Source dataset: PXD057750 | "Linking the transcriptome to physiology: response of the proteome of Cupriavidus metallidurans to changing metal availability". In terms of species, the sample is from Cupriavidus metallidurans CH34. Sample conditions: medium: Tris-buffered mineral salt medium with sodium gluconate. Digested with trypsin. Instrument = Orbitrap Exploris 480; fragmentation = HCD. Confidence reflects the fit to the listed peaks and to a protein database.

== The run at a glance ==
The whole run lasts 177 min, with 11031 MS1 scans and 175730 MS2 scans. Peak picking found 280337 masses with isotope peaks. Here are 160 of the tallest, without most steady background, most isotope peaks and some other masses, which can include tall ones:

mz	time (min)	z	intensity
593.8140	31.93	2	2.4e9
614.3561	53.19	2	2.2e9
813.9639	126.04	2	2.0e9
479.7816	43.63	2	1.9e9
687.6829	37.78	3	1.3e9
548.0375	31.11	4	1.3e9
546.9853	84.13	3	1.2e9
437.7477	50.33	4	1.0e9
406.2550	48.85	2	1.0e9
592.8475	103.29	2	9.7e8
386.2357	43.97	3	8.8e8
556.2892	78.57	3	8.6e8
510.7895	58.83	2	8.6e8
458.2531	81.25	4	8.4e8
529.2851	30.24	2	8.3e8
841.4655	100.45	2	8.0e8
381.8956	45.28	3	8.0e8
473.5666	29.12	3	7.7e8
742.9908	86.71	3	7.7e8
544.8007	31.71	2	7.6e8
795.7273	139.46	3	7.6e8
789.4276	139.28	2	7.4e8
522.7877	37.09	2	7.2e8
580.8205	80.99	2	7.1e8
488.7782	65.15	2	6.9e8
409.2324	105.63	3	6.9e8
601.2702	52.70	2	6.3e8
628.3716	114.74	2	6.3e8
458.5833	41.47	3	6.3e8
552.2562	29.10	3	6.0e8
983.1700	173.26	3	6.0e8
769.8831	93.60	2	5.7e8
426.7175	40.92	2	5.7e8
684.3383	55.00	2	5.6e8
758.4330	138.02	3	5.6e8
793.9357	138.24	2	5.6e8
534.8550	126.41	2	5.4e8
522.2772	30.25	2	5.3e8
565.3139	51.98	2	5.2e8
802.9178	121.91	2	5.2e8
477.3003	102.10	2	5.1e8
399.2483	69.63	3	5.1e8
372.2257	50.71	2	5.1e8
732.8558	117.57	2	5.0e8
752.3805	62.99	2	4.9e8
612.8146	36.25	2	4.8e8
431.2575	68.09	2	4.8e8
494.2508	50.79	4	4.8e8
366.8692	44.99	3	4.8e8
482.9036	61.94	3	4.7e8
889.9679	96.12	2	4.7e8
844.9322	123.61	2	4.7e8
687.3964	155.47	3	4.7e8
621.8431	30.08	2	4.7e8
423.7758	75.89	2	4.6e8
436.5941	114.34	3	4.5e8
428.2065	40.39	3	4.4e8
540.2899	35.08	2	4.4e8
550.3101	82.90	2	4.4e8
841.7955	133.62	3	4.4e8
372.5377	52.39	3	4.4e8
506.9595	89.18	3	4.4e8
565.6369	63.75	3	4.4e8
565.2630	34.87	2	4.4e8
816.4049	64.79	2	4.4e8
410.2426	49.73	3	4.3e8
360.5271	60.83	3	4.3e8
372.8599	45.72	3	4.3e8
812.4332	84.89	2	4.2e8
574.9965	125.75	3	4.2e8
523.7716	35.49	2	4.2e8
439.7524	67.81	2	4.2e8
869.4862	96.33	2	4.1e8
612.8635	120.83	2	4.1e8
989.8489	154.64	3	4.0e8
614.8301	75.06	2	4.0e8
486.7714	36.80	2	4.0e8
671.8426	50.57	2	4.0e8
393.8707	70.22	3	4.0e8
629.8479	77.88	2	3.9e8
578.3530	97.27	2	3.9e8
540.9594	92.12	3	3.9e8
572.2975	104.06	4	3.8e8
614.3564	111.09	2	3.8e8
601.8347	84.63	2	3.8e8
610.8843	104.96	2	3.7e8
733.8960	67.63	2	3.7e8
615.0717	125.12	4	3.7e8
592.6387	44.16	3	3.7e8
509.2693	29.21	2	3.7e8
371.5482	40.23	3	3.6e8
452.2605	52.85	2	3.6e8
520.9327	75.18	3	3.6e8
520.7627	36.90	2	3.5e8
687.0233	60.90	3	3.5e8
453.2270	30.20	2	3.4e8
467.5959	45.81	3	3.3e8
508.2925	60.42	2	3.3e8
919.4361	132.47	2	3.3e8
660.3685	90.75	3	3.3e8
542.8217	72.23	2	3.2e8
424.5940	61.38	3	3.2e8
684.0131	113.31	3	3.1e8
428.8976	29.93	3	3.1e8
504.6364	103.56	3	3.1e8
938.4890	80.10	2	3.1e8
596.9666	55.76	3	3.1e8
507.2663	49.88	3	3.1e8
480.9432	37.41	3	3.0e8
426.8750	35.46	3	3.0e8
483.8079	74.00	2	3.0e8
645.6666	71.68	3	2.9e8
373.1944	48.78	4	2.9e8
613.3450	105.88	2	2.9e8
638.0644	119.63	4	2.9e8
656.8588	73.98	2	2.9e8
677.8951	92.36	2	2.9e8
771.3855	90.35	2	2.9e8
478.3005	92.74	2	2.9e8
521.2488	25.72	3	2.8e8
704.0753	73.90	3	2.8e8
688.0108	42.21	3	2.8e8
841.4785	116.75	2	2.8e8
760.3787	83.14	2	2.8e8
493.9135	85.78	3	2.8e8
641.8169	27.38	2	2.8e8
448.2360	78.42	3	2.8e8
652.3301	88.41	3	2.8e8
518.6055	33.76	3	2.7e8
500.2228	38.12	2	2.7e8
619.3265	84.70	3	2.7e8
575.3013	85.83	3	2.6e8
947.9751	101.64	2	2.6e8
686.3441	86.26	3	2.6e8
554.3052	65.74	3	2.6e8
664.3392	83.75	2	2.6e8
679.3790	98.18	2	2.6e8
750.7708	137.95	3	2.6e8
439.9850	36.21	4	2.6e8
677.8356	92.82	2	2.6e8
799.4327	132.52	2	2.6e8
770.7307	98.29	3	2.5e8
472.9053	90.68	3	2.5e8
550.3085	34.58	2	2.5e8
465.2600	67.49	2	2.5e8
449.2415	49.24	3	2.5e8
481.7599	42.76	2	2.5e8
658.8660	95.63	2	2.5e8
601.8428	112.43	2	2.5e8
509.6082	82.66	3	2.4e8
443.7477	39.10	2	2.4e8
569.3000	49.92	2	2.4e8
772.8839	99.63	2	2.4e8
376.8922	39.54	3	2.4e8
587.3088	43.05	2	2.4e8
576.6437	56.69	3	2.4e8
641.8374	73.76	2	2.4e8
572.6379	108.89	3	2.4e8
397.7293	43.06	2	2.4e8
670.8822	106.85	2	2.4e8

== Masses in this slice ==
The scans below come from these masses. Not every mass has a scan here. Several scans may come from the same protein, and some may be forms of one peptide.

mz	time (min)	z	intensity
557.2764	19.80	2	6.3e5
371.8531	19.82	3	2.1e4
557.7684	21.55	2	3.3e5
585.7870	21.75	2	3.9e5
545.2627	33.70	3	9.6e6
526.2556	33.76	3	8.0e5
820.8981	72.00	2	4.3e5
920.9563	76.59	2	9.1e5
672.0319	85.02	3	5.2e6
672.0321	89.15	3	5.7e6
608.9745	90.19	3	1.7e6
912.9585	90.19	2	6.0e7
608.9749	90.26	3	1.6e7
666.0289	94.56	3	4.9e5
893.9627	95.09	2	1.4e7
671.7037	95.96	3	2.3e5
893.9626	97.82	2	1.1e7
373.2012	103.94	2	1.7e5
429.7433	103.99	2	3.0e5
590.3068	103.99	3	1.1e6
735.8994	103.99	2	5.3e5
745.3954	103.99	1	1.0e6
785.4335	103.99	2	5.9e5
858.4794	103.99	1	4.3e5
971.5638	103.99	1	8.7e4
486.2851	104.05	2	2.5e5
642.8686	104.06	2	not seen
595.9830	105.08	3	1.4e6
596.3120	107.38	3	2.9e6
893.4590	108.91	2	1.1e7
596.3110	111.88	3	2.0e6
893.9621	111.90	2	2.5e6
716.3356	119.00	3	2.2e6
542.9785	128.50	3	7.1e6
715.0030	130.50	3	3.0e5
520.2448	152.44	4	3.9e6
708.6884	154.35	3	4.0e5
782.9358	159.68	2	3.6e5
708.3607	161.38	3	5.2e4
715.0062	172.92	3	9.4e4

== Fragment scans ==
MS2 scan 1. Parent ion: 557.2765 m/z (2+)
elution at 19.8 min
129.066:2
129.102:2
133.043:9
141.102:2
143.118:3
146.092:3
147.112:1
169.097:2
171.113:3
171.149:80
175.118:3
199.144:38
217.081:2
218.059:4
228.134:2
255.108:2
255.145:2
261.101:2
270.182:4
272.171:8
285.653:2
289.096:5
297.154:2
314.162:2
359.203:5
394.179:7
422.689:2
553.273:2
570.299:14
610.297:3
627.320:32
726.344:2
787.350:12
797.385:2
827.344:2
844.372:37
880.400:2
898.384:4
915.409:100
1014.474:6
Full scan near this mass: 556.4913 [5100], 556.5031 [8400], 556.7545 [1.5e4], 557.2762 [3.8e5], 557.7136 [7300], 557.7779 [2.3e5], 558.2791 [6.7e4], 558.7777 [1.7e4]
Fragment ions: 129.07 [int. AG] | 133.04 [Imm-C(cam)] | 143.12 [int. VA-28] | 171.11 [int. VA] | 171.15 [a_2] | 175.12 [y_1] | 199.14 [b_2] | 218.06 [int. GC[+57.0215]] | 228.13 [int. VAG] | 255.15 [y_2-17] | 270.18 [b_3] | 272.17 [y_2] | 285.65 [y_5(2+)] | 289.10 [int. AGC[+57.0215]] | 314.16 [y_6(2+)] | 359.20 [y_3] | 394.18 [y_7(2+)] | 422.69 [y_8(2+)] | 553.27 [y_5-17] | 570.30 [y_5] | 610.30 [y_6-17] | 627.32 [y_6] | 787.35 [y_7] | 827.34 [y_8-17] | 844.37 [y_8] | 898.38 [y_9-17] | 915.41 [y_9] | 1014.47 [y_10]
Sequence: VVAGC[+57.0215]GPNSPR (prob. 99%)
Source protein: Acetoacetyl-CoA reductase (phaB, Q1LNN5)

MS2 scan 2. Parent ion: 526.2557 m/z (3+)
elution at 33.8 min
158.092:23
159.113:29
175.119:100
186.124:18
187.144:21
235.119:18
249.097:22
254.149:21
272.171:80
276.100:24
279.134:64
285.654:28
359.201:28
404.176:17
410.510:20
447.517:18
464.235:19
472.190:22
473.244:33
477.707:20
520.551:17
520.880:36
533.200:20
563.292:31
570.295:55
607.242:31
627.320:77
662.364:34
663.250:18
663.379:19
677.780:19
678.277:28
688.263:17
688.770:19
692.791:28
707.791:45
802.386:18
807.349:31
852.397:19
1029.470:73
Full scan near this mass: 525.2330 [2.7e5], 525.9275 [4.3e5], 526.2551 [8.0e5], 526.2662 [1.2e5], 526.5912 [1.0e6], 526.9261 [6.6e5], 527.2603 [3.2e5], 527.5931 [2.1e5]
Compared with scan 1, the neutral mass is about 463.21 Da heavier. Shared peaks include that scan's y_1, y_2, y_3, y_5, y_5(2+) and y_6. Moved by the same mass: that scan's b_2 to 662.36 (b_6 here).
Fragment ions: 158.09 [y_1-17] | 175.12 [y_1] | 272.17 [y_2] | 285.65 [y_5(2+)] | 359.20 [y_3] | 473.24 [y_4] | 563.29 [b_5] | 570.30 [y_5] | 627.32 [y_6] | 662.36 [b_6]
Sequence: DGYKVVAGC[+57.0215]GPNSPR (prob. 99%)
Source protein: Acetoacetyl-CoA reductase (phaB, Q1LNN5)

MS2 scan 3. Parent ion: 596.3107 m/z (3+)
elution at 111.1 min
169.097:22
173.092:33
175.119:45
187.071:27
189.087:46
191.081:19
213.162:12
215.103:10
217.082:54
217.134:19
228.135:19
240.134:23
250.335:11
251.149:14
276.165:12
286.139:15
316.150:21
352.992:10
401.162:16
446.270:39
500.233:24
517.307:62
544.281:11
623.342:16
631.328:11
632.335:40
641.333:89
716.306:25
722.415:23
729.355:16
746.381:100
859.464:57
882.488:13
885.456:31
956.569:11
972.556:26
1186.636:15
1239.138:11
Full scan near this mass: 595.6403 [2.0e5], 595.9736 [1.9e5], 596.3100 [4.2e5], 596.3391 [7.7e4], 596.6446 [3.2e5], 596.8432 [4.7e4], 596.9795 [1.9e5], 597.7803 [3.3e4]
Fragment ions: 175.12 [y_1] | 187.07 [int. GE] | 189.09 [a_2] | 213.16 [int. VL] | 215.10 [int. VD] | 217.08 [b_2] | 228.14 [int. IN] | 276.17 [y_2] | 286.14 [int. EVG] | 316.15 [b_3] | 446.27 [y_4] | 517.31 [y_5] | 632.34 [y_6] | 716.31 [b_7] | 729.36 [y_7-17] | 746.38 [y_7] | 859.46 [y_8] | 972.56 [y_9] | 1186.64 [y_11]
Sequence: SEVGEVDVLINN[+0.9840]AGITR (prob. 98%)
Source protein: Acetoacetyl-CoA reductase (phaB, Q1LNN5)

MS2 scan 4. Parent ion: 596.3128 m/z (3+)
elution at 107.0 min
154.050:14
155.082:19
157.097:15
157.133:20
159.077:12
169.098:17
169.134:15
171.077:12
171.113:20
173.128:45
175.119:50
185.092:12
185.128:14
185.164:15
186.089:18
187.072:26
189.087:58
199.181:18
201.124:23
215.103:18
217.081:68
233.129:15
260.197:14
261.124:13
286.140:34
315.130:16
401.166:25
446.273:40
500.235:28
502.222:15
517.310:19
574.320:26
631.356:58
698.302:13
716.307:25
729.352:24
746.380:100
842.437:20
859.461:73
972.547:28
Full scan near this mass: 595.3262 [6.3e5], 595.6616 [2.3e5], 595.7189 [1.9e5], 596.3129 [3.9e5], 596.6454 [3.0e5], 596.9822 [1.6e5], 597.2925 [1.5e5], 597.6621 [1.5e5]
The same precursor as scan 3, but 4 min earlier. A modification may sit on another residue here, which would move the fragments between the two sites. Recurring here: that scan's b_2, b_7, y_1, y_4, y_5, y_7, y_8 and y_9.
Fragment ions: 157.10 [int. VG] | 159.08 [int. GE-28] | 171.11 [int. GI] | 175.12 [y_1] | 186.09 [int. NA] | 187.07 [int. GE] | 189.09 [a_2] | 215.10 [int. VD] | 217.08 [b_2] | 286.14 [int. EVG] | 401.17 [int. GEVD] | 446.27 [y_4] | 502.22 [b_5] | 517.31 [y_5] | 631.36 [y_6] | 698.30 [b_7-18] | 716.31 [b_7] | 729.35 [y_7-17] | 746.38 [y_7] | 842.44 [y_8-17] | 859.46 [y_8] | 972.55 [y_9]
Sequence: SEVGEVDVLIN[+0.9840]NAGITR (prob. 95%)
Source protein: Acetoacetyl-CoA reductase (phaB, Q1LNN5)

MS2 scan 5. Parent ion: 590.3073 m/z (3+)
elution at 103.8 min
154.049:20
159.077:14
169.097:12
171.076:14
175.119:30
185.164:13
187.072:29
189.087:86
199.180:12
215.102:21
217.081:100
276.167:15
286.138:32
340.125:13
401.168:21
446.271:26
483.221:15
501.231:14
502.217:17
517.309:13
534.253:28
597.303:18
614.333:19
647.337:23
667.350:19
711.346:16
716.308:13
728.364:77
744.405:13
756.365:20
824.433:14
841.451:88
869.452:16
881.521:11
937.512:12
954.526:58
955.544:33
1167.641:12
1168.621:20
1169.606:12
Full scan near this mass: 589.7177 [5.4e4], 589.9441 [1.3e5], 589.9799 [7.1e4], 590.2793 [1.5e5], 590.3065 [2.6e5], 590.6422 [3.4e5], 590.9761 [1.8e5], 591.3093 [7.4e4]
Against scan 3, this peptide measures about 18.01 Da lighter. The peaks in common include that scan's b_2, b_7, y_1, y_2, y_4 and y_5. Moved by the same mass: that scan's y_6 to 614.33, y_7 to 728.36, y_8 to 841.45, y_9 to 954.53, y_11 to 1168.62.
Fragment ions: 159.08 [int. GE-28] | 175.12 [y_1] | 187.07 [int. GE] | 189.09 [a_2] | 215.10 [int. VD] | 217.08 [b_2] | 276.17 [y_2] | 286.14 [int. EVG] | 340.13 [int. NN[-17.0265]AG] | 401.17 [int. GEVD] | 446.27 [y_4] | 502.22 [b_5] | 517.31 [y_5] | 597.30 [y_6-17] | 614.33 [y_6] | 711.35 [y_7-17] | 716.31 [b_7] | 728.36 [y_7] | 824.43 [y_8-17] | 841.45 [y_8] | 937.51 [y_9-17] | 954.53 [y_9] | 1168.62 [y_11]
Sequence: SEVGEVDVLINN[-17.0265]AGITR (prob. 70%)
Source protein: Acetoacetyl-CoA reductase (phaB, Q1LNN5), if the peptide is right

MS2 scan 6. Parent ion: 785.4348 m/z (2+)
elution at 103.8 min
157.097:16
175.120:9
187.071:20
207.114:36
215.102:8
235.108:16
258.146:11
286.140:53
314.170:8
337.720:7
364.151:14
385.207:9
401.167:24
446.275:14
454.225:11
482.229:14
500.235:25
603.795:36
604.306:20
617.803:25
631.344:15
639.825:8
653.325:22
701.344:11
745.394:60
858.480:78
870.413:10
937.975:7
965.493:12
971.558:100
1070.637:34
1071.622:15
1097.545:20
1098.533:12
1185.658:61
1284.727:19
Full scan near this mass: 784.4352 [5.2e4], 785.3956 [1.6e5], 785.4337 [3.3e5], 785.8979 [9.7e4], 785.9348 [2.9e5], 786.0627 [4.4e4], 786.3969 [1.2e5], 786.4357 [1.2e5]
Fragment ions: 157.10 [b_2] | 175.12 [y_1] | 187.07 [int. GE] | 215.10 [int. VD] | 258.15 [a_3] | 286.14 [b_3] | 314.17 [int. VDV] | 385.21 [b_4] | 401.17 [int. GEVD] | 446.28 [y_4] | 482.23 [b_5-18] | 500.24 [b_5] | 745.39 [y_7] | 858.48 [y_8] | 971.56 [y_9] | 1070.64 [y_10] | 1185.66 [y_11] | 1284.73 [y_12]
Sequence: VGEVDVLINNAGITR (prob. 99%)
Source protein: Acetoacetyl-CoA reductase (phaB, Q1LNN5)

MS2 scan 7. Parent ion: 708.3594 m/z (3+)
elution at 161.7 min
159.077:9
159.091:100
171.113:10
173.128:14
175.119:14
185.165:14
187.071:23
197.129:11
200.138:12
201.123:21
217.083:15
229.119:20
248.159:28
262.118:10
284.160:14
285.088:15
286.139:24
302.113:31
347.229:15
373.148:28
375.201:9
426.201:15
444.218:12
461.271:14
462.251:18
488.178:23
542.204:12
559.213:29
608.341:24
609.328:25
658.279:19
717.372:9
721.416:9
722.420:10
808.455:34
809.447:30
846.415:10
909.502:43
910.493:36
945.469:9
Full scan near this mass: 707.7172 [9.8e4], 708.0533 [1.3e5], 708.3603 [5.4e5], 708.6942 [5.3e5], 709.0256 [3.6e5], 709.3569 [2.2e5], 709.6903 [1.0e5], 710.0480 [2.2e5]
Fragment ions: 159.08 [a_2] | 159.09 [Imm-W] | 171.11 [int. AV] | 173.13 [int. SL-28] | 187.07 [b_2] | 201.12 [int. SL] | 217.08 [int. DT] | 229.12 [int. ID] | 248.16 [y_2] | 262.12 [int. FN] | 286.14 [int. DAV] | 302.11 [int. DW] | 347.23 [y_3] | 373.15 [b_3] | 375.20 [int. LFN] | 461.27 [y_4] | 488.18 [b_4] | 559.21 [b_5] | 608.34 [y_5] | 658.28 [b_6] | 721.42 [y_6] | 808.46 [y_7] | 809.45 [y_15-18(2+)] | 909.50 [y_8]
Sequence: ADWDAVIDTNLTSLFNVTK (prob. 99%)
Source protein: Acetoacetyl-CoA reductase (phaB, Q1LNN5)

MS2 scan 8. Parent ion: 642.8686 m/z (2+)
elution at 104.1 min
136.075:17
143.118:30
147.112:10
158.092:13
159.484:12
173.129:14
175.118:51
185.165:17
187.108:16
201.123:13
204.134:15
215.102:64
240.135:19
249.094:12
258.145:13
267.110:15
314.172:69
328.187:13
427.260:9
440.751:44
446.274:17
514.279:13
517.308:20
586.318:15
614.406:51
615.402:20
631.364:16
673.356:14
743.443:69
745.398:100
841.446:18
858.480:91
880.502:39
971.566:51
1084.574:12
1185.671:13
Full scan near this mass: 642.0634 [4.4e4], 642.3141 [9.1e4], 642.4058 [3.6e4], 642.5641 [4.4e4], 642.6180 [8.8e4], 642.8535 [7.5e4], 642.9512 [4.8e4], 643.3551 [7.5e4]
Compared with scan 6, the neutral mass is about 285.13 Da lighter. The peaks in common include that scan's y_1, y_4, y_7, y_8, y_9 and y_11. Shifted by that mass: that scan's b_5 to 215.10 (b_2 here).
Fragment ions: 158.09 [y_1-17] | 175.12 [y_1] | 187.11 [a_2] | 215.10 [b_2] | 314.17 [b_3] | 328.19 [int. DVL] | 427.26 [b_4] | 446.27 [y_4] | 517.31 [y_5] | 631.36 [y_6] | 745.40 [y_7] | 841.45 [y_8-17] | 858.48 [y_8] | 971.57 [y_9] | 1185.67 [y_11]
Sequence: VDVLINNAGITR (prob. 99%)
Source protein: Acetoacetyl-CoA reductase (phaB, Q1LNN5)

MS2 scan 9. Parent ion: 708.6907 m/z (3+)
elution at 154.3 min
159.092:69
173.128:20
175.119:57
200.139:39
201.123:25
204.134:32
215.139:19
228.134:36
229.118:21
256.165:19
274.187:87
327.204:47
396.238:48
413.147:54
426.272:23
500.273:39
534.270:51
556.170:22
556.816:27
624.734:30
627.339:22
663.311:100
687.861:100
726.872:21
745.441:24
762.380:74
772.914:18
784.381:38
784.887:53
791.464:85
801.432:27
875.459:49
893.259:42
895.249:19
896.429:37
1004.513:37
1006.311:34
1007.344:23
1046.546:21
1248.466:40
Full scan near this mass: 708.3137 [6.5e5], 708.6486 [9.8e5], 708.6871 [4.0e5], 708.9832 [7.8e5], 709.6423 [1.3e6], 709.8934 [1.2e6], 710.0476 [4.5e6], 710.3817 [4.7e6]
Fragment ions: nothing assigned
Sequence: no reliable match

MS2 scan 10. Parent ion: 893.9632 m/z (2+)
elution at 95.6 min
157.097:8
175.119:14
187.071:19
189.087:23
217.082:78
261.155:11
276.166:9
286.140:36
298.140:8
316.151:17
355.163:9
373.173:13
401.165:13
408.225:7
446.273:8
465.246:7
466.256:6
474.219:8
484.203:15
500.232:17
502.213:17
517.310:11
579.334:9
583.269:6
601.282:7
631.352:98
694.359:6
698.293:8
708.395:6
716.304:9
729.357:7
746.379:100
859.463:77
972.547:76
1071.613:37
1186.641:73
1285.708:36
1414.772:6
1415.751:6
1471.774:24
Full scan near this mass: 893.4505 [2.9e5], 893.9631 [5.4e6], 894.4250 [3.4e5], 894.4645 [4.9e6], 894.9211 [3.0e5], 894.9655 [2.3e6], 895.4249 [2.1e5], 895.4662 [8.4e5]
Same neutral mass as scan 3, at another charge, but 16 min earlier. A modification may sit on another residue here, which would move the fragments between the two sites. Shared peaks include that scan's y_1, y_2, y_4, y_5, y_7, y_8, y_9 and y_11.
Fragment ions: 157.10 [int. VG] | 175.12 [y_1] | 187.07 [int. GE] | 189.09 [a_2] | 217.08 [b_2] | 276.17 [y_2] | 286.14 [int. EVG] | 298.14 [b_3-18] | 316.15 [b_3] | 355.16 [b_4-18] | 373.17 [b_4] | 401.17 [int. GEVD] | 446.27 [y_4] | 474.22 [a_5] | 484.20 [b_5-18] | 502.21 [b_5] | 517.31 [y_5] | 583.27 [b_6-18] | 601.28 [b_6] | 631.35 [y_6] | 698.29 [b_7-18] | 716.30 [b_7] | 729.36 [y_7-17] | 746.38 [y_7] | 859.46 [y_8] | 972.55 [y_9] | 1071.61 [y_10] | 1186.64 [y_11] | 1285.71 [y_12] | 1471.77 [y_14]
Sequence: SEVGEVDVLIN[+0.9840]NAGITR (prob. 98%)
Source protein: Acetoacetyl-CoA reductase (phaB, Q1LNN5)

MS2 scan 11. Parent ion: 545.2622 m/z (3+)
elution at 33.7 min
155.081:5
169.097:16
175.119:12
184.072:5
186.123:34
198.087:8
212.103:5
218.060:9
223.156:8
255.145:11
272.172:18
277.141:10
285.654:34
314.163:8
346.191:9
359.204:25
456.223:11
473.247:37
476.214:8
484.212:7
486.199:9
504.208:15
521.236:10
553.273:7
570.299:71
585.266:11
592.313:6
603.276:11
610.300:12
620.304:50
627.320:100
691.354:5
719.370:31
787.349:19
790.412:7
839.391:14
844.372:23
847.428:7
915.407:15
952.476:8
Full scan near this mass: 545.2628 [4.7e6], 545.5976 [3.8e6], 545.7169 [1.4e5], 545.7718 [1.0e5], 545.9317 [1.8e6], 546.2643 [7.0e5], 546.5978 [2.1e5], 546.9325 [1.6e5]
Fragment ions: 155.08 [int. GP] | 175.12 [y_1] | 212.10 [int. PN] | 218.06 [int. GC[+57.0215]] | 255.15 [y_2-17] | 272.17 [y_2] | 277.14 [y_5-17(2+)] | 285.65 [y_5(2+)] | 314.16 [y_6(2+)] | 359.20 [y_3] | 456.22 [y_4-17] | 473.25 [y_4] | 504.21 [b_4-17] | 521.24 [b_4] | 553.27 [y_5-17] | 570.30 [y_5] | 603.28 [b_5-17] | 610.30 [y_6-17] | 620.30 [b_5] | 627.32 [y_6] | 719.37 [b_6] | 787.35 [y_7] | 790.41 [b_7] | 844.37 [y_8] | 847.43 [b_8] | 915.41 [y_9]
Sequence: [+57.0215]-DGYKVVAGC[+57.0215]GPNSPR (prob. 45%) / DGYK[+57.0215]VVAGC[+57.0215]GPNSPR (prob. 25%)
The fragments leave the site open.
Source protein: Acetoacetyl-CoA reductase (phaB, Q1LNN5), if the peptide is right

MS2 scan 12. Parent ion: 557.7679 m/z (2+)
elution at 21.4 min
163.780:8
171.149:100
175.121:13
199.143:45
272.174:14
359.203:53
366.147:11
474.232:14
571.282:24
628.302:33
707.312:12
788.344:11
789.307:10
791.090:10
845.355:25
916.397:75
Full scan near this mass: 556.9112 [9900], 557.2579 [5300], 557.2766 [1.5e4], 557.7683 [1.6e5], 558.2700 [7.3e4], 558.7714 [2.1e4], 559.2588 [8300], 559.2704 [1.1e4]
Relative to scan 1, the neutral mass is about 0.98 Da heavier. Recurring here: scan 1's b_2, y_1, y_2 and y_3. Moved by the same mass: scan 1's y_5 to 571.28, y_6 to 628.30, y_7 to 788.34, y_8 to 845.36, y_9 to 916.40.
Fragment ions: 171.15 [a_2] | 175.12 [y_1] | 199.14 [b_2] | 272.17 [y_2] | 359.20 [y_3] | 474.23 [y_4] | 571.28 [y_5] | 628.30 [y_6] | 788.34 [y_7] | 845.36 [y_8] | 916.40 [y_9]
Sequence: VVAGC[+57.0215]GPN[+0.9840]SPR (prob. 99%)
Source protein: Acetoacetyl-CoA reductase (phaB, Q1LNN5)

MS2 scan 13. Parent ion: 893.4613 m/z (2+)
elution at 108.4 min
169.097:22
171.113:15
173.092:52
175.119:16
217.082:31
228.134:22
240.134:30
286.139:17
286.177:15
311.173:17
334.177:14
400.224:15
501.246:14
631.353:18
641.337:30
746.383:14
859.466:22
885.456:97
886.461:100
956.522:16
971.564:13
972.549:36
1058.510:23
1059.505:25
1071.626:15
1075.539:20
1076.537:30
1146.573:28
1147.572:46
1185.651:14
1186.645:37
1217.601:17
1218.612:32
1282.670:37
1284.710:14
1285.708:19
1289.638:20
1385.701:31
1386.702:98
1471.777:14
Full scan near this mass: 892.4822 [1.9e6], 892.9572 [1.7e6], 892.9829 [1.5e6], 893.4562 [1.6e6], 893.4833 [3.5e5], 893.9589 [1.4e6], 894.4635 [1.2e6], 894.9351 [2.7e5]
Relative to scan 3, this peptide measures about 1.00 Da lighter. Shared peaks include that scan's b_2 and y_1. Moved by the same mass: that scan's y_9 to 971.56, y_11 to 1185.65.
Fragment ions: 175.12 [y_1] | 217.08 [b_2] | 631.35 [y_6] | 971.56 [y_9] | 1185.65 [y_11]
Sequence: SEVGEVDVLINNAGITR (prob. 70%)
Source protein: Acetoacetyl-CoA reductase (phaB, Q1LNN5), if the peptide is right

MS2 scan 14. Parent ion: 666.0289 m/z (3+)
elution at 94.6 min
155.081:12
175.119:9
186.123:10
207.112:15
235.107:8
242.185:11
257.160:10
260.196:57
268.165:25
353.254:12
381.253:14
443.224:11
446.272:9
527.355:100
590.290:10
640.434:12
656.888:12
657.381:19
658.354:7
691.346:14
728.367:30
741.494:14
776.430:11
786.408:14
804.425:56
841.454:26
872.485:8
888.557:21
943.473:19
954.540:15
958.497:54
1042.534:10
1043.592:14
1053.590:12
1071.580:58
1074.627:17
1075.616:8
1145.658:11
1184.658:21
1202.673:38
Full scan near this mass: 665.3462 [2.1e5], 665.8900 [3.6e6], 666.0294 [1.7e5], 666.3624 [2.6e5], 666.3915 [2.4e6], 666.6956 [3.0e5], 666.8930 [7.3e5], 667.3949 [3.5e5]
Fragment ions: 175.12 [y_1] | 186.12 [y_3-18(2+)] | 446.27 [y_4] | 728.37 [y_7] | 804.43 [b_16(2+)] | 841.45 [y_8] | 943.47 [b_9] | 954.54 [y_9] | 1042.53 [b_10]
Sequence: VKSEVGEVDVLINN[-17.0265]AGITR (prob. 20%) / VKSEVGEVDVLIN[-17.0265]NAGITR (prob. 20%)
The fragments leave the site open.
Source protein: Acetoacetyl-CoA reductase (phaB, Q1LNN5), if the peptide is right

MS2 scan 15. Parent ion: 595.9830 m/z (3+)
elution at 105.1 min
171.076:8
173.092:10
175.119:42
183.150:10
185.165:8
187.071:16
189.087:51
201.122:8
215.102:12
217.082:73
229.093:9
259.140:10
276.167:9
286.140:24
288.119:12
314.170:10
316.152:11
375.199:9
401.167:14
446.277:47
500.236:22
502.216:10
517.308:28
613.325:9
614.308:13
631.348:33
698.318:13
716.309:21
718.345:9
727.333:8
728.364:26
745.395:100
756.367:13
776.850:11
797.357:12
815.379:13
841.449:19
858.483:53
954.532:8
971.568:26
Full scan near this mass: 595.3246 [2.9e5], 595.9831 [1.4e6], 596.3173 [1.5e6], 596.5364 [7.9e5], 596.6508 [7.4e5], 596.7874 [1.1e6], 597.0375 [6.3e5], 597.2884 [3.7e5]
Against scan 3, the neutral mass is about 0.98 Da lighter. The peaks in common include scan 3's b_2, b_3, b_7, y_1, y_2, y_4 and y_5. Shifted by that mass: that scan's y_6 to 631.35, y_7 to 745.40, y_8 to 858.48, y_9 to 971.57.
Fragment ions: 175.12 [y_1] | 187.07 [int. GE] | 189.09 [a_2] | 215.10 [int. VD] | 217.08 [b_2] | 229.09 [int. NN] | 259.14 [y_2-17] | 276.17 [y_2] | 286.14 [int. EVG] | 314.17 [int. VDV] | 316.15 [b_3] | 401.17 [int. GEVD] | 446.28 [y_4] | 502.22 [b_5] | 517.31 [y_5] | 631.35 [y_6] | 716.31 [b_7] | 728.36 [y_7-17] | 745.40 [y_7] | 797.36 [b_8-18] | 815.38 [b_8] | 841.45 [y_8-17] | 858.48 [y_8] | 954.53 [y_9-17] | 971.57 [y_9]
Sequence: SEVGEVDVLINNAGITR (prob. 99%)
Source protein: Acetoacetyl-CoA reductase (phaB, Q1LNN5)

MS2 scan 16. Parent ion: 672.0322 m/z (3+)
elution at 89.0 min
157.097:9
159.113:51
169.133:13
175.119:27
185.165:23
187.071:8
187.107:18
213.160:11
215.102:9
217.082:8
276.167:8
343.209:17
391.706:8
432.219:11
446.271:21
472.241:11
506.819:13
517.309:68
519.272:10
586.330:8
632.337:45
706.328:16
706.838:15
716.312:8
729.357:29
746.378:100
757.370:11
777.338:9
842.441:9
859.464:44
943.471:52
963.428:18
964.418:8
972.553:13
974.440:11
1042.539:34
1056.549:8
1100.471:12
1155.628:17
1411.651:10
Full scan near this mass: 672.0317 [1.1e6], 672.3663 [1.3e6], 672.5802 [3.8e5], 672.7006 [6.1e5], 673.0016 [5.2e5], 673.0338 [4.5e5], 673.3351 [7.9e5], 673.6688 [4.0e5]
Relative to scan 4, the neutral mass is about 227.16 Da heavier. Shared peaks include scan 4's y_1, y_4, y_5, y_7, y_8 and y_9. Shifted by that mass: that scan's b_7 to 943.47 (b_9 here).
Fragment ions: 157.10 [int. VG] | 175.12 [y_1] | 185.17 [int. VL-28] | 187.07 [int. GE] | 187.11 [int. VD-28] | 213.16 [int. VL] | 215.10 [int. VD] | 217.08 [int. SE] | 276.17 [y_2] | 446.27 [y_4] | 472.24 [b_9(2+)] | 517.31 [y_5] | 632.34 [y_6] | 729.36 [y_7-17] | 746.38 [y_7] | 842.44 [y_8-17] | 859.46 [y_8] | 943.47 [b_9] | 972.55 [y_9] | 1042.54 [b_10] | 1155.63 [b_11]
Sequence: VKSEVGEVDVLINN[+0.9840]AGITR (prob. 99%)
Source protein: Acetoacetyl-CoA reductase (phaB, Q1LNN5)

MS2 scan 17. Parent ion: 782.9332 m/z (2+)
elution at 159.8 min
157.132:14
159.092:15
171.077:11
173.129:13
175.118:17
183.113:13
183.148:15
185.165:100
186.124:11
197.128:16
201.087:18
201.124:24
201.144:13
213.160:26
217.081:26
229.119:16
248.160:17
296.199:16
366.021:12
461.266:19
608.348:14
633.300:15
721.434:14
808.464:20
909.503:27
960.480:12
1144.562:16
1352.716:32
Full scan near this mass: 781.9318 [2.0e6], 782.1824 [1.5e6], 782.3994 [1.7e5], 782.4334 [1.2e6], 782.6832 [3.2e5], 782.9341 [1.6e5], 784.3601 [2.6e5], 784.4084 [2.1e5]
Relative to scan 7, the neutral mass is about 558.20 Da lighter. The peaks in common include that scan's y_2, y_4, y_5, y_7 and y_8.
Fragment ions: 173.13 [int. SL-28] | 183.11 [int. SL-18] | 185.17 [a_2] | 201.12 [int. SL] | 213.16 [b_2] | 217.08 [int. DT] | 229.12 [int. ID] | 248.16 [y_2] | 461.27 [y_4] | 608.35 [y_5] | 721.43 [y_6] | 808.46 [y_7] | 909.50 [y_8] | 1352.72 [y_12]
Sequence: VIDTNLTSLFNVTK (prob. 99%)
Source protein: Acetoacetyl-CoA reductase (phaB, Q1LNN5)

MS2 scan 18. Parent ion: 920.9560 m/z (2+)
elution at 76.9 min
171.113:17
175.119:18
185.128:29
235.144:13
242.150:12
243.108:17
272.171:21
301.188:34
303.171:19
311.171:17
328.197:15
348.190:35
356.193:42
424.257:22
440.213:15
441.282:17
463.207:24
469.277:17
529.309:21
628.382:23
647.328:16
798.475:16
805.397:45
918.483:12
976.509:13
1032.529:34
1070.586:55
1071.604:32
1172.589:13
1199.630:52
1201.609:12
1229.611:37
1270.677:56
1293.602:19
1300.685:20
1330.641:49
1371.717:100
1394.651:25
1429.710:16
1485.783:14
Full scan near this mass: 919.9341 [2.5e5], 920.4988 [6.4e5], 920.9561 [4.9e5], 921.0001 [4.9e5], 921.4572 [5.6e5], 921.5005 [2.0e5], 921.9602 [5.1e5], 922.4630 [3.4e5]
Fragment ions: 175.12 [y_1] | 185.13 [b_2] | 348.19 [b_3] | 463.21 [y_3] | 647.33 [y_5] | 805.40 [y_7] | 918.48 [y_8] | 1032.53 [y_10] | 1172.59 [y_12-64] | 1229.61 [y_13-64] | 1293.60 [y_13] | 1394.65 [y_14]
Sequence: IAYVTGGM[+15.9949]GGIGTAIC[+57.0215]QR (prob. 99%)
Source protein: Acetoacetyl-CoA reductase (phaB, Q1LNN5)
Likely interfering peptide: LGANITAEGNTAVVTGVPR [z=2] - 171.11 [b_2] | 242.15 [b_3] | 272.17 [y_2] | 356.19 [b_4] | 469.28 [b_5] | 529.31 [y_5] | 1199.63 [y_12] | 1270.68 [y_13] | 1371.72 [y_14]

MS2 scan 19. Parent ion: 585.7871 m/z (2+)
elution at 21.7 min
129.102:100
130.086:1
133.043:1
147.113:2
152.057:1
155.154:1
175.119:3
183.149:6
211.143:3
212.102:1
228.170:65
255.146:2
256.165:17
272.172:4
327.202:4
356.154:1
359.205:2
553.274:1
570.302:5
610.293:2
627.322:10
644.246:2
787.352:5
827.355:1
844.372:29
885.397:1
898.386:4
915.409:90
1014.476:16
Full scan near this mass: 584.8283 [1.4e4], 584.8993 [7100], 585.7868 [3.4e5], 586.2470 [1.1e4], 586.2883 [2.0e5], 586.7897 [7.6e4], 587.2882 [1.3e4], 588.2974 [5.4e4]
Compared with scan 1, this peptide measures about 57.02 Da heavier. The peaks in common include scan 1's y_2, y_3, y_5, y_6, y_7, y_8, y_9 and y_10. Shifted by that mass: that scan's b_2 to 256.17, b_3 to 327.20.
Fragment ions: 129.10 [a_1] | 133.04 [Imm-C(cam)] | 175.12 [y_1] | 212.10 [int. PN] | 228.17 [a_2] | 255.15 [y_2-17] | 256.17 [b_2] | 272.17 [y_2] | 327.20 [b_3] | 356.15 [int. GPNS] | 359.21 [y_3] | 553.27 [y_5-17] | 570.30 [y_5] | 610.29 [y_6-17] | 627.32 [y_6] | 787.35 [y_7] | 844.37 [y_8] | 898.39 [y_9-17] | 915.41 [y_9] | 1014.48 [y_10]
Sequence: [+57.0215]-VVAGC[+57.0215]GPNSPR (prob. 85%)
Source protein: Acetoacetyl-CoA reductase (phaB, Q1LNN5)

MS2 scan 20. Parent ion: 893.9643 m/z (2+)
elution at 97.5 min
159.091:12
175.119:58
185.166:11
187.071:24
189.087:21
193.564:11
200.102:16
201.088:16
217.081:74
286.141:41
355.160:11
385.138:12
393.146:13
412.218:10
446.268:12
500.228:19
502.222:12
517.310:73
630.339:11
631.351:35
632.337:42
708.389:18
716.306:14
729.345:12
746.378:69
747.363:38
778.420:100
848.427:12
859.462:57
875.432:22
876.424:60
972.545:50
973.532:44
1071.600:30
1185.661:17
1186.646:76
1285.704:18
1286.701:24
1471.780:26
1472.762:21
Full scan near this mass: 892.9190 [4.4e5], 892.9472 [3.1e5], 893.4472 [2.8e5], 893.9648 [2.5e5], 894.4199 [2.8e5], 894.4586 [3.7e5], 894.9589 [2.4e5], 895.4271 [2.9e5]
The same precursor as scan 10, but 2 min later. A modification may sit on another residue here, which would move the fragments between the two sites. Recurring here: scan 10's y_5, y_7, y_8, y_9, y_10, y_11, y_12 and y_14.
Fragment ions: 175.12 [y_1] | 187.07 [int. GE] | 189.09 [a_2] | 217.08 [b_2] | 286.14 [int. EVG] | 355.16 [b_4-18] | 446.27 [y_4] | 502.22 [b_5] | 517.31 [y_5] | 632.34 [y_6] | 716.31 [b_7] | 729.35 [y_7-17] | 746.38 [y_7] | 859.46 [y_8] | 972.55 [y_9] | 1071.60 [y_10] | 1186.65 [y_11] | 1285.70 [y_12] | 1286.70 [y_12 isotope] | 1471.78 [y_14]
Sequence: SEVGEVDVLINN[+0.9840]AGITR (prob. 75%) / SEVGEVDVLIN[+0.9840]NAGITR (prob. 25%)
The fragments leave the site open.
Source protein: Acetoacetyl-CoA reductase (phaB, Q1LNN5)

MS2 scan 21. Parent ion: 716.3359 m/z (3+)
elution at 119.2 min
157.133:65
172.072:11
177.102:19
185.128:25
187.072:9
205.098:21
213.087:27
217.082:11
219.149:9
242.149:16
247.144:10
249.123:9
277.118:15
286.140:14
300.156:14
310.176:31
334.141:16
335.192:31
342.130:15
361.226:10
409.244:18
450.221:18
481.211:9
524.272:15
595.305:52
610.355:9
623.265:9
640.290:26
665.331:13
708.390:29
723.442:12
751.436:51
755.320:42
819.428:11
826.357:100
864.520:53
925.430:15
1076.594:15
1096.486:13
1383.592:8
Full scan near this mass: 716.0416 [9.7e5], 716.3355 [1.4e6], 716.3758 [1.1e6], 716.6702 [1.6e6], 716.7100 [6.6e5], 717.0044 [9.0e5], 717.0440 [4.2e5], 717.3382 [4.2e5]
Fragment ions: 157.13 [a_2] | 172.07 [int. GN] | 177.10 [int. GF-28] | 185.13 [b_2] | 187.07 [int. EG] | 205.10 [int. GF] | 217.08 [int. SE] | 219.15 [int. FV-28] | 242.15 [b_3] | 247.14 [int. FV] | 249.12 [int. FE-28] | 277.12 [int. FE] | 286.14 [int. VAD] | 334.14 [int. GFE] | 335.19 [y_3] | 450.22 [y_4] | 481.21 [int. GFEF] | 623.27 [y_5-17] | 640.29 [y_5] | 665.33 [b_6] | 755.32 [y_6] | 826.36 [y_7] | 925.43 [y_8] | 1096.49 [y_10] | 1383.59 [y_13]
Sequence: ALGFEFVASEGNVADW[+3.9949]DSTK (prob. 90%)
Source protein: Acetoacetyl-CoA reductase (phaB, Q1LNN5)

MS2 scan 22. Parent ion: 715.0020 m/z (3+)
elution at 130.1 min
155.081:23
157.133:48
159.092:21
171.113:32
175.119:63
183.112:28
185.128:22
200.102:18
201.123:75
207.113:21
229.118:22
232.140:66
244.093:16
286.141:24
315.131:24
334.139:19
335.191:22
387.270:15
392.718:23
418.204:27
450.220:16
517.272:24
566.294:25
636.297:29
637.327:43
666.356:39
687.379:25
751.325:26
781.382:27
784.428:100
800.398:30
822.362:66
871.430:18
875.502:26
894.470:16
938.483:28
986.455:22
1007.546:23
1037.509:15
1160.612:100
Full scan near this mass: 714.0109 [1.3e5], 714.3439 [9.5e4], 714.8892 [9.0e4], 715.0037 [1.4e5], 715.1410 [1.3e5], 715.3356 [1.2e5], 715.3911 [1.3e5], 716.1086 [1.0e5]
Relative to scan 21, the neutral mass is about 4.00 Da lighter. The peaks in common include that scan's b_2, y_3 and y_4. Shifted by that mass: that scan's y_5 to 636.30, y_6 to 751.33, y_7 to 822.36.
Fragment ions: 157.13 [a_2] | 159.09 [y_3-18(2+)] | 185.13 [b_2] | 335.19 [y_3] | 450.22 [y_4] | 636.30 [y_5] | 751.33 [y_6] | 822.36 [y_7]
Sequence: ALGFEFVASEGNVADWDSTK (prob. 90%)
Source protein: Acetoacetyl-CoA reductase (phaB, Q1LNN5)

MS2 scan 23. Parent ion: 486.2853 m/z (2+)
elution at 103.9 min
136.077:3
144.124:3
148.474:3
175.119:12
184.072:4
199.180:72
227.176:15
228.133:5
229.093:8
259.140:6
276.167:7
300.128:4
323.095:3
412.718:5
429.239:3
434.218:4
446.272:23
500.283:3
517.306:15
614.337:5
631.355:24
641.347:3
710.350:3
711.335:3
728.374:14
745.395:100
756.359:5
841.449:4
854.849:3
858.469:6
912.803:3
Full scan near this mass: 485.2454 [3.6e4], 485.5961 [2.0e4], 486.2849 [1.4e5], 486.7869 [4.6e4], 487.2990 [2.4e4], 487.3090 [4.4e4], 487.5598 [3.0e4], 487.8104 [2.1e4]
Relative to scan 8, the neutral mass is about 313.17 Da lighter. Recurring here: that scan's y_1, y_4, y_5, y_6 and y_7.
Fragment ions: 175.12 [y_1] | 199.18 [a_2] | 227.18 [b_2] | 228.13 [int. IN] | 229.09 [int. NN] | 259.14 [y_2-17] | 276.17 [y_2] | 300.13 [int. NNA] | 446.27 [y_4] | 500.28 [y_5-17] | 517.31 [y_5] | 631.36 [y_6] | 728.37 [y_7-17] | 745.40 [y_7] | 841.45 [y_8-17]
Sequence: LINNAGITR (prob. 99%)
Source protein: Acetoacetyl-CoA reductase (phaB, Q1LNN5)

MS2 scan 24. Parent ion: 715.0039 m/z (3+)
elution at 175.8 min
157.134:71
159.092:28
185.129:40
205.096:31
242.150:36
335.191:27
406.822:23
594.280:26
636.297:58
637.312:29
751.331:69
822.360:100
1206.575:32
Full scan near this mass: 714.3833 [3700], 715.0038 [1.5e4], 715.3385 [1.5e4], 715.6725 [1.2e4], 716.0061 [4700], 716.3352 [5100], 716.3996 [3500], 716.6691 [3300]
Same precursor as scan 22, but 46 min later. Recurring here: scan 22's b_2, y_3, y_5, y_6 and y_7.
Fragment ions: 157.13 [a_2] | 159.09 [y_3-18(2+)] | 185.13 [b_2] | 205.10 [int. GF] | 242.15 [b_3] | 335.19 [y_3] | 636.30 [y_5] | 751.33 [y_6] | 822.36 [y_7]
Sequence: ALGFEFVASEGNVADWDSTK (prob. 90%)
Source protein: Acetoacetyl-CoA reductase (phaB, Q1LNN5)

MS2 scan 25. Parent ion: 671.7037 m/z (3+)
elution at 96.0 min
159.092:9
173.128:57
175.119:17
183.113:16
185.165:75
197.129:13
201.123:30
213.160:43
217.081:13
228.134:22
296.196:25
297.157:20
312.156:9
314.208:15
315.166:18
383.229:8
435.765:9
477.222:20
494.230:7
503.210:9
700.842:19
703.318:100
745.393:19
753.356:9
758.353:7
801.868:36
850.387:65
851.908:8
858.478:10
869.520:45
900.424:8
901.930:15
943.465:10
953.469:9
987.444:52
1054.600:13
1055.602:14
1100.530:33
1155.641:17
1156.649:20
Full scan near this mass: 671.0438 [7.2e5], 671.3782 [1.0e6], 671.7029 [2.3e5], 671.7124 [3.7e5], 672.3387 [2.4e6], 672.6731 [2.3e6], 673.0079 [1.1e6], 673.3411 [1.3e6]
Compared with scan 16, this peptide measures about 0.99 Da lighter. The peaks in common include that scan's b_9 and y_1. Moved by the same mass: that scan's y_7 to 745.39, y_8 to 858.48.
Fragment ions: 175.12 [y_1] | 745.39 [y_7] | 858.48 [y_8] | 943.47 [b_9]
Sequence: VKSEVGEVDVLINNAGITR (prob. 60%)
Source protein: Acetoacetyl-CoA reductase (phaB, Q1LNN5), if the peptide is right
Likely interfering peptide: VLTVSDSGGVLHFPEGMNR [z=3] - 213.16 [b_2] | 314.21 [b_3] | 477.22 [y_4] | 703.32 [y_6] | 850.39 [y_7] | 987.44 [y_8] | 1100.53 [y_9]

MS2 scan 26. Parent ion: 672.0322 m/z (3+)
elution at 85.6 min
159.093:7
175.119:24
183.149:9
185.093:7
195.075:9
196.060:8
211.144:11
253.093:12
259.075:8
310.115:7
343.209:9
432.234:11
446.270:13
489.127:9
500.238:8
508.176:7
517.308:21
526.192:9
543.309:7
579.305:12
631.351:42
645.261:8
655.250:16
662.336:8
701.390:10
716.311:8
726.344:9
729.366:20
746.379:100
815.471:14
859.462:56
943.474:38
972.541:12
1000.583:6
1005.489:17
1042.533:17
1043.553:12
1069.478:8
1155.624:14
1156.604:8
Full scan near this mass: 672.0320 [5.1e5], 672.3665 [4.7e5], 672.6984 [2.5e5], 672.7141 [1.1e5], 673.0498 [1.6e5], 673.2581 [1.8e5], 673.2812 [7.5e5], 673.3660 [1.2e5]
Same precursor as scan 16, but 3 min earlier. A modification may sit on another residue here, which would move the fragments between the two sites. Recurring here: scan 16's b_10, b_11, y_1, y_4, y_5, y_7, y_8 and y_9.
Fragment ions: 175.12 [y_1] | 211.14 [b_2-17] | 446.27 [y_4] | 517.31 [y_5] | 543.31 [b_5] | 631.35 [y_6] | 746.38 [y_7] | 859.46 [y_8] | 943.47 [b_9] | 972.54 [y_9] | 1042.53 [b_10] | 1155.62 [b_11]
Sequence: VKSEVGEVDVLIN[+0.9840]NAGITR (prob. 98%)
Source protein: Acetoacetyl-CoA reductase (phaB, Q1LNN5)

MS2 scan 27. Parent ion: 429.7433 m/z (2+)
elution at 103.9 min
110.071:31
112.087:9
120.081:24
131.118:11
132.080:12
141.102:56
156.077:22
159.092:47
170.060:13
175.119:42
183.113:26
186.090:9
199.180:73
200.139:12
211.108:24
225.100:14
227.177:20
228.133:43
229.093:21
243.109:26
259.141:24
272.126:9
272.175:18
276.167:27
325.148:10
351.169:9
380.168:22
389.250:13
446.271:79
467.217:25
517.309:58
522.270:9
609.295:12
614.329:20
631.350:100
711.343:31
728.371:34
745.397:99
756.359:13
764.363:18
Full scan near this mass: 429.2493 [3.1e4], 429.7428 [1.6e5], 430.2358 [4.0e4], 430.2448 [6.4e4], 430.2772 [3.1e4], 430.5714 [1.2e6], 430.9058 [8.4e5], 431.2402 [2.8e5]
Relative to scan 23, the neutral mass is about 113.08 Da lighter. Recurring here: scan 23's y_1, y_2, y_4, y_5, y_6 and y_7.
Fragment ions: 112.09 [Imm-R-17] | 175.12 [y_1] | 200.14 [a_2] | 211.11 [b_2-17] | 228.13 [b_2] | 229.09 [int. NN] | 243.11 [int. NAG] | 259.14 [y_2-17] | 276.17 [y_2] | 325.15 [b_3-17] | 389.25 [y_3] | 446.27 [y_4] | 517.31 [y_5] | 614.33 [y_6-17] | 631.35 [y_6] | 728.37 [y_7-17] | 745.40 [y_7]
Sequence: INNAGITR (prob. 99%)
Source protein: Acetoacetyl-CoA reductase (phaB, Q1LNN5)

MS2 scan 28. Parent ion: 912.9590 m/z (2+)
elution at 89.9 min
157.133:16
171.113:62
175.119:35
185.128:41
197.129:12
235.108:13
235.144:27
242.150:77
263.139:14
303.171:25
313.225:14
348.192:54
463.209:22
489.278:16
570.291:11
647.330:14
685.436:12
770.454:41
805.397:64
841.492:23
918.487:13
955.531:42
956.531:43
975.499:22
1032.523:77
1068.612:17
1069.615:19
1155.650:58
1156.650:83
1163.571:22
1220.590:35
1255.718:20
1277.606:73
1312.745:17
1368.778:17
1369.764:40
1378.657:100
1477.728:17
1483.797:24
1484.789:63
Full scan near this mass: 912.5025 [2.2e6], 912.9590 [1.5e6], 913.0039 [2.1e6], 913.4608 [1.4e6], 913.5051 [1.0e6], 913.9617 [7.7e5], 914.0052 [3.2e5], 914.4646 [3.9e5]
Compared with scan 18, the neutral mass is about 15.99 Da lighter. Recurring here: that scan's b_2, b_3, y_1, y_3, y_5, y_7, y_8 and y_10. Moved by the same mass: scan 18's y_13 to 1277.61, y_14 to 1378.66.
Fragment ions: 157.13 [a_2] | 171.11 [int. GI] | 175.12 [y_1] | 185.13 [b_2] | 235.11 [int. AY] | 235.14 [int. YV-28] | 263.14 [int. YV] | 348.19 [b_3] | 463.21 [y_3] | 647.33 [y_5] | 805.40 [y_7] | 918.49 [y_8] | 975.50 [y_9] | 1032.52 [y_10] | 1163.57 [y_11] | 1220.59 [y_12] | 1277.61 [y_13] | 1378.66 [y_14] | 1477.73 [y_15]
Sequence: IAYVTGGMGGIGTAIC[+57.0215]QR (prob. 99%)
Source protein: Acetoacetyl-CoA reductase (phaB, Q1LNN5)

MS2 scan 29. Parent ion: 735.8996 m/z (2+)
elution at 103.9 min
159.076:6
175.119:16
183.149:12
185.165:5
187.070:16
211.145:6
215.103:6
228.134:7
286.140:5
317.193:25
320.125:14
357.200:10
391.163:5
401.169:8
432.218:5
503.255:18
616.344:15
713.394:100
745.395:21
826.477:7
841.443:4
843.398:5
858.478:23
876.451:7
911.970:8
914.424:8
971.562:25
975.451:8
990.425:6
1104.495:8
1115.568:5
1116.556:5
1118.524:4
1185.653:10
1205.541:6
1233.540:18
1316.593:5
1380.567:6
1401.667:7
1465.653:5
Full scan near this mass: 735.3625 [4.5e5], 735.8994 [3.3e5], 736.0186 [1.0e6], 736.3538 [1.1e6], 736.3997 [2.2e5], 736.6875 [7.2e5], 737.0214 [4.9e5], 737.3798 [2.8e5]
Relative to scan 6, the neutral mass is about 99.07 Da lighter. The two peak together, so the shorter may have broken off the longer in the ion source. The peaks in common include that scan's y_1, y_7, y_8, y_9 and y_11. Moved by the same mass: that scan's b_3 to 187.07 (b_2 here), b_4 to 286.14 (b_3 here), b_5 to 401.17 (b_4 here).
Fragment ions: 159.08 [a_2] | 175.12 [y_1] | 187.07 [b_2] | 286.14 [b_3] | 401.17 [b_4] | 745.40 [y_7] | 858.48 [y_8] | 971.56 [y_9] | 1185.65 [y_11]
Sequence: GEVDVLINNAGITR (prob. 99%)
Source protein: Acetoacetyl-CoA reductase (phaB, Q1LNN5)

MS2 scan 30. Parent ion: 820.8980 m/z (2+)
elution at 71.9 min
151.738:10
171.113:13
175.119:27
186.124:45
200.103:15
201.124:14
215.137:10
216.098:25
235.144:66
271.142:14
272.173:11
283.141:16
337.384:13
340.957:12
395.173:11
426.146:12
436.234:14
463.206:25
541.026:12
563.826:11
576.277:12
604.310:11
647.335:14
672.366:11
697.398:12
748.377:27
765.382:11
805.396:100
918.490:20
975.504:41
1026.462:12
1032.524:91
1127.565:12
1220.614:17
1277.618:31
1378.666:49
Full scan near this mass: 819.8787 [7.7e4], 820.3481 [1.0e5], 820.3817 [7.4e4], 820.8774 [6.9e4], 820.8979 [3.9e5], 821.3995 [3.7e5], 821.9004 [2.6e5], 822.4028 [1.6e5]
Compared with scan 28, the neutral mass is about 184.12 Da lighter. The peaks in common include that scan's y_3, y_5, y_7, y_8, y_9, y_10, y_13 and y_14.
Fragment ions: 171.11 [int. GI] | 175.12 [y_1] | 201.12 [int. VT] | 216.10 [int. TGG] | 235.14 [a_2] | 463.21 [y_3] | 647.34 [y_5] | 748.38 [y_6] | 805.40 [y_7] | 918.49 [y_8] | 975.50 [y_9] | 1032.52 [y_10] | 1277.62 [y_13] | 1378.67 [y_14]
Sequence: YVTGGMGGIGTAIC[+57.0215]QR (prob. 99%)
Source protein: Acetoacetyl-CoA reductase (phaB, Q1LNN5)

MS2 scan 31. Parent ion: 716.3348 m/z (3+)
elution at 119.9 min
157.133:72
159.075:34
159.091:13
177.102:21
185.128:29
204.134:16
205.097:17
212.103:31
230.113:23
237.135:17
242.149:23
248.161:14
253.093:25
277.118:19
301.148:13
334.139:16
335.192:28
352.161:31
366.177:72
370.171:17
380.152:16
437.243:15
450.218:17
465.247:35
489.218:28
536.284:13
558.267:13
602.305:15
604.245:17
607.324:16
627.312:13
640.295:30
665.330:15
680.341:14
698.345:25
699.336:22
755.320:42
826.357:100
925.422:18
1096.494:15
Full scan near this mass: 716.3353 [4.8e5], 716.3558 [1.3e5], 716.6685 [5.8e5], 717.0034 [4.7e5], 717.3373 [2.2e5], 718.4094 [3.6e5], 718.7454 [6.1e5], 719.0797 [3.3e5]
Same precursor as scan 21. Recurring here: that scan's b_6, y_3, y_4, y_5, y_6, y_7, y_8 and y_10.
Fragment ions: 157.13 [a_2] | 159.08 [int. AS] | 159.09 [Imm-W] | 177.10 [int. GF-28] | 185.13 [b_2] | 205.10 [int. GF] | 242.15 [b_3] | 248.16 [y_2] | 277.12 [int. FE] | 334.14 [int. GFE] | 335.19 [y_3] | 450.22 [y_4] | 640.30 [y_5] | 665.33 [b_6] | 755.32 [y_6] | 826.36 [y_7] | 925.42 [y_8] | 1096.49 [y_10]
Sequence: ALGFEFVASEGNVADW[+3.9949]DSTK (prob. 90%)
Source protein: Acetoacetyl-CoA reductase (phaB, Q1LNN5)

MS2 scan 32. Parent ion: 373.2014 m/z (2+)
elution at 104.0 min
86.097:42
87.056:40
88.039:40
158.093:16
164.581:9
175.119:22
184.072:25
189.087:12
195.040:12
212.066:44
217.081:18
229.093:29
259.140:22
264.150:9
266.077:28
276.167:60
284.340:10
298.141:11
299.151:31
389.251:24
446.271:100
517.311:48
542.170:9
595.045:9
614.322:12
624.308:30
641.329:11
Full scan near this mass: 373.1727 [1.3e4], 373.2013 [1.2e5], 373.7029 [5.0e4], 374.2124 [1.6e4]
Compared with scan 27, this peptide measures about 113.08 Da lighter. Recurring here: scan 27's y_1, y_2, y_3, y_4 and y_5.
Fragment ions: 86.10 [Imm-L/I] | 87.06 [a_1] | 158.09 [y_1-17] | 175.12 [y_1] | 212.07 [b_2-17] | 229.09 [b_2] | 259.14 [y_2-17] | 276.17 [y_2] | 389.25 [y_3] | 446.27 [y_4] | 517.31 [y_5] | 614.32 [y_6-17]
Sequence: NNAGITR (prob. 99%)
Source protein: Acetoacetyl-CoA reductase (phaB, Q1LNN5)

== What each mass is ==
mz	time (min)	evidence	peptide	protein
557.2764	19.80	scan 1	VVAGC[+57.0215]GPNSPR	phaB
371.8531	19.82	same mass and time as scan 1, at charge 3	VVAGC[+57.0215]GPNSPR	phaB
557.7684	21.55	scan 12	VVAGC[+57.0215]GPN[+0.9840]SPR	phaB
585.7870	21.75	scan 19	[+57.0215]-VVAGC[+57.0215]GPNSPR	phaB
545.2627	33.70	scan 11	[+57.0215]-DGYKVVAGC[+57.0215]GPNSPR (only a guess)	phaB, if the peptide is right
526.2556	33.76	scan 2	DGYKVVAGC[+57.0215]GPNSPR	phaB
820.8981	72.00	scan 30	YVTGGMGGIGTAIC[+57.0215]QR	phaB
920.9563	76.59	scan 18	IAYVTGGM[+15.9949]GGIGTAIC[+57.0215]QR	phaB
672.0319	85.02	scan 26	VKSEVGEVDVLIN[+0.9840]NAGITR	phaB
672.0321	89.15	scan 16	VKSEVGEVDVLINN[+0.9840]AGITR	phaB
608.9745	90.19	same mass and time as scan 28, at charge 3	IAYVTGGMGGIGTAIC[+57.0215]QR	phaB
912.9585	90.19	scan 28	IAYVTGGMGGIGTAIC[+57.0215]QR	phaB
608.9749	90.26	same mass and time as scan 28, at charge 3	IAYVTGGMGGIGTAIC[+57.0215]QR	phaB
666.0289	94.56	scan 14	VKSEVGEVDVLINN[-17.0265]AGITR (only a guess)	phaB, if the peptide is right
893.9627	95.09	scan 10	SEVGEVDVLIN[+0.9840]NAGITR	phaB
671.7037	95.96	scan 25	VKSEVGEVDVLINNAGITR (uncertain)	phaB, if the peptide is right
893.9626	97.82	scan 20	SEVGEVDVLINN[+0.9840]AGITR (site uncertain)	phaB
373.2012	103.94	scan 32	NNAGITR	phaB
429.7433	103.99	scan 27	INNAGITR	phaB
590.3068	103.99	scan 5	SEVGEVDVLINN[-17.0265]AGITR (uncertain)	phaB, if the peptide is right
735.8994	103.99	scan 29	GEVDVLINNAGITR	phaB
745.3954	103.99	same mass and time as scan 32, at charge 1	NNAGITR	phaB
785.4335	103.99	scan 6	VGEVDVLINNAGITR	phaB
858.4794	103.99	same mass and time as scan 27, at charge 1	INNAGITR	phaB
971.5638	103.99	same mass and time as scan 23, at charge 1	LINNAGITR	phaB
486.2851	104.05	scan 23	LINNAGITR	phaB
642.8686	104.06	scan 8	VDVLINNAGITR	phaB
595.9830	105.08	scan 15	SEVGEVDVLINNAGITR	phaB
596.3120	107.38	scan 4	SEVGEVDVLIN[+0.9840]NAGITR	phaB
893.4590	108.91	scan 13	SEVGEVDVLINNAGITR (uncertain)	phaB, if the peptide is right
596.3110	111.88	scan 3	SEVGEVDVLINN[+0.9840]AGITR	phaB
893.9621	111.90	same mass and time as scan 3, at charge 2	SEVGEVDVLINN[+0.9840]AGITR	phaB
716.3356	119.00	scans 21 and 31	ALGFEFVASEGNVADW[+3.9949]DSTK	phaB
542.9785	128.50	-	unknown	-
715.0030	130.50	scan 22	ALGFEFVASEGNVADWDSTK	phaB
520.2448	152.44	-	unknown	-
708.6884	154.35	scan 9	unknown	-
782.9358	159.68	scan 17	VIDTNLTSLFNVTK	phaB
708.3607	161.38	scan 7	ADWDAVIDTNLTSLFNVTK	phaB
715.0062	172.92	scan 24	ALGFEFVASEGNVADWDSTK	phaB

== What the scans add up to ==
- Scans 1, 2, 3, 4, 6, 7, 8, 10, 12, 15, 16, 17, 18, 19, 20, 21, 22, 23, 24, 26, 27, 28, 29, 30, 31 and 32: 15 peptides of Acetoacetyl-CoA reductase (phaB, Q1LNN5). These scans cover residues 5-22, 26-40, 50-69, 75-93 and 103-121 of its 246 residues. Scans 5, 11, 13, 14 and 25 may belong here too.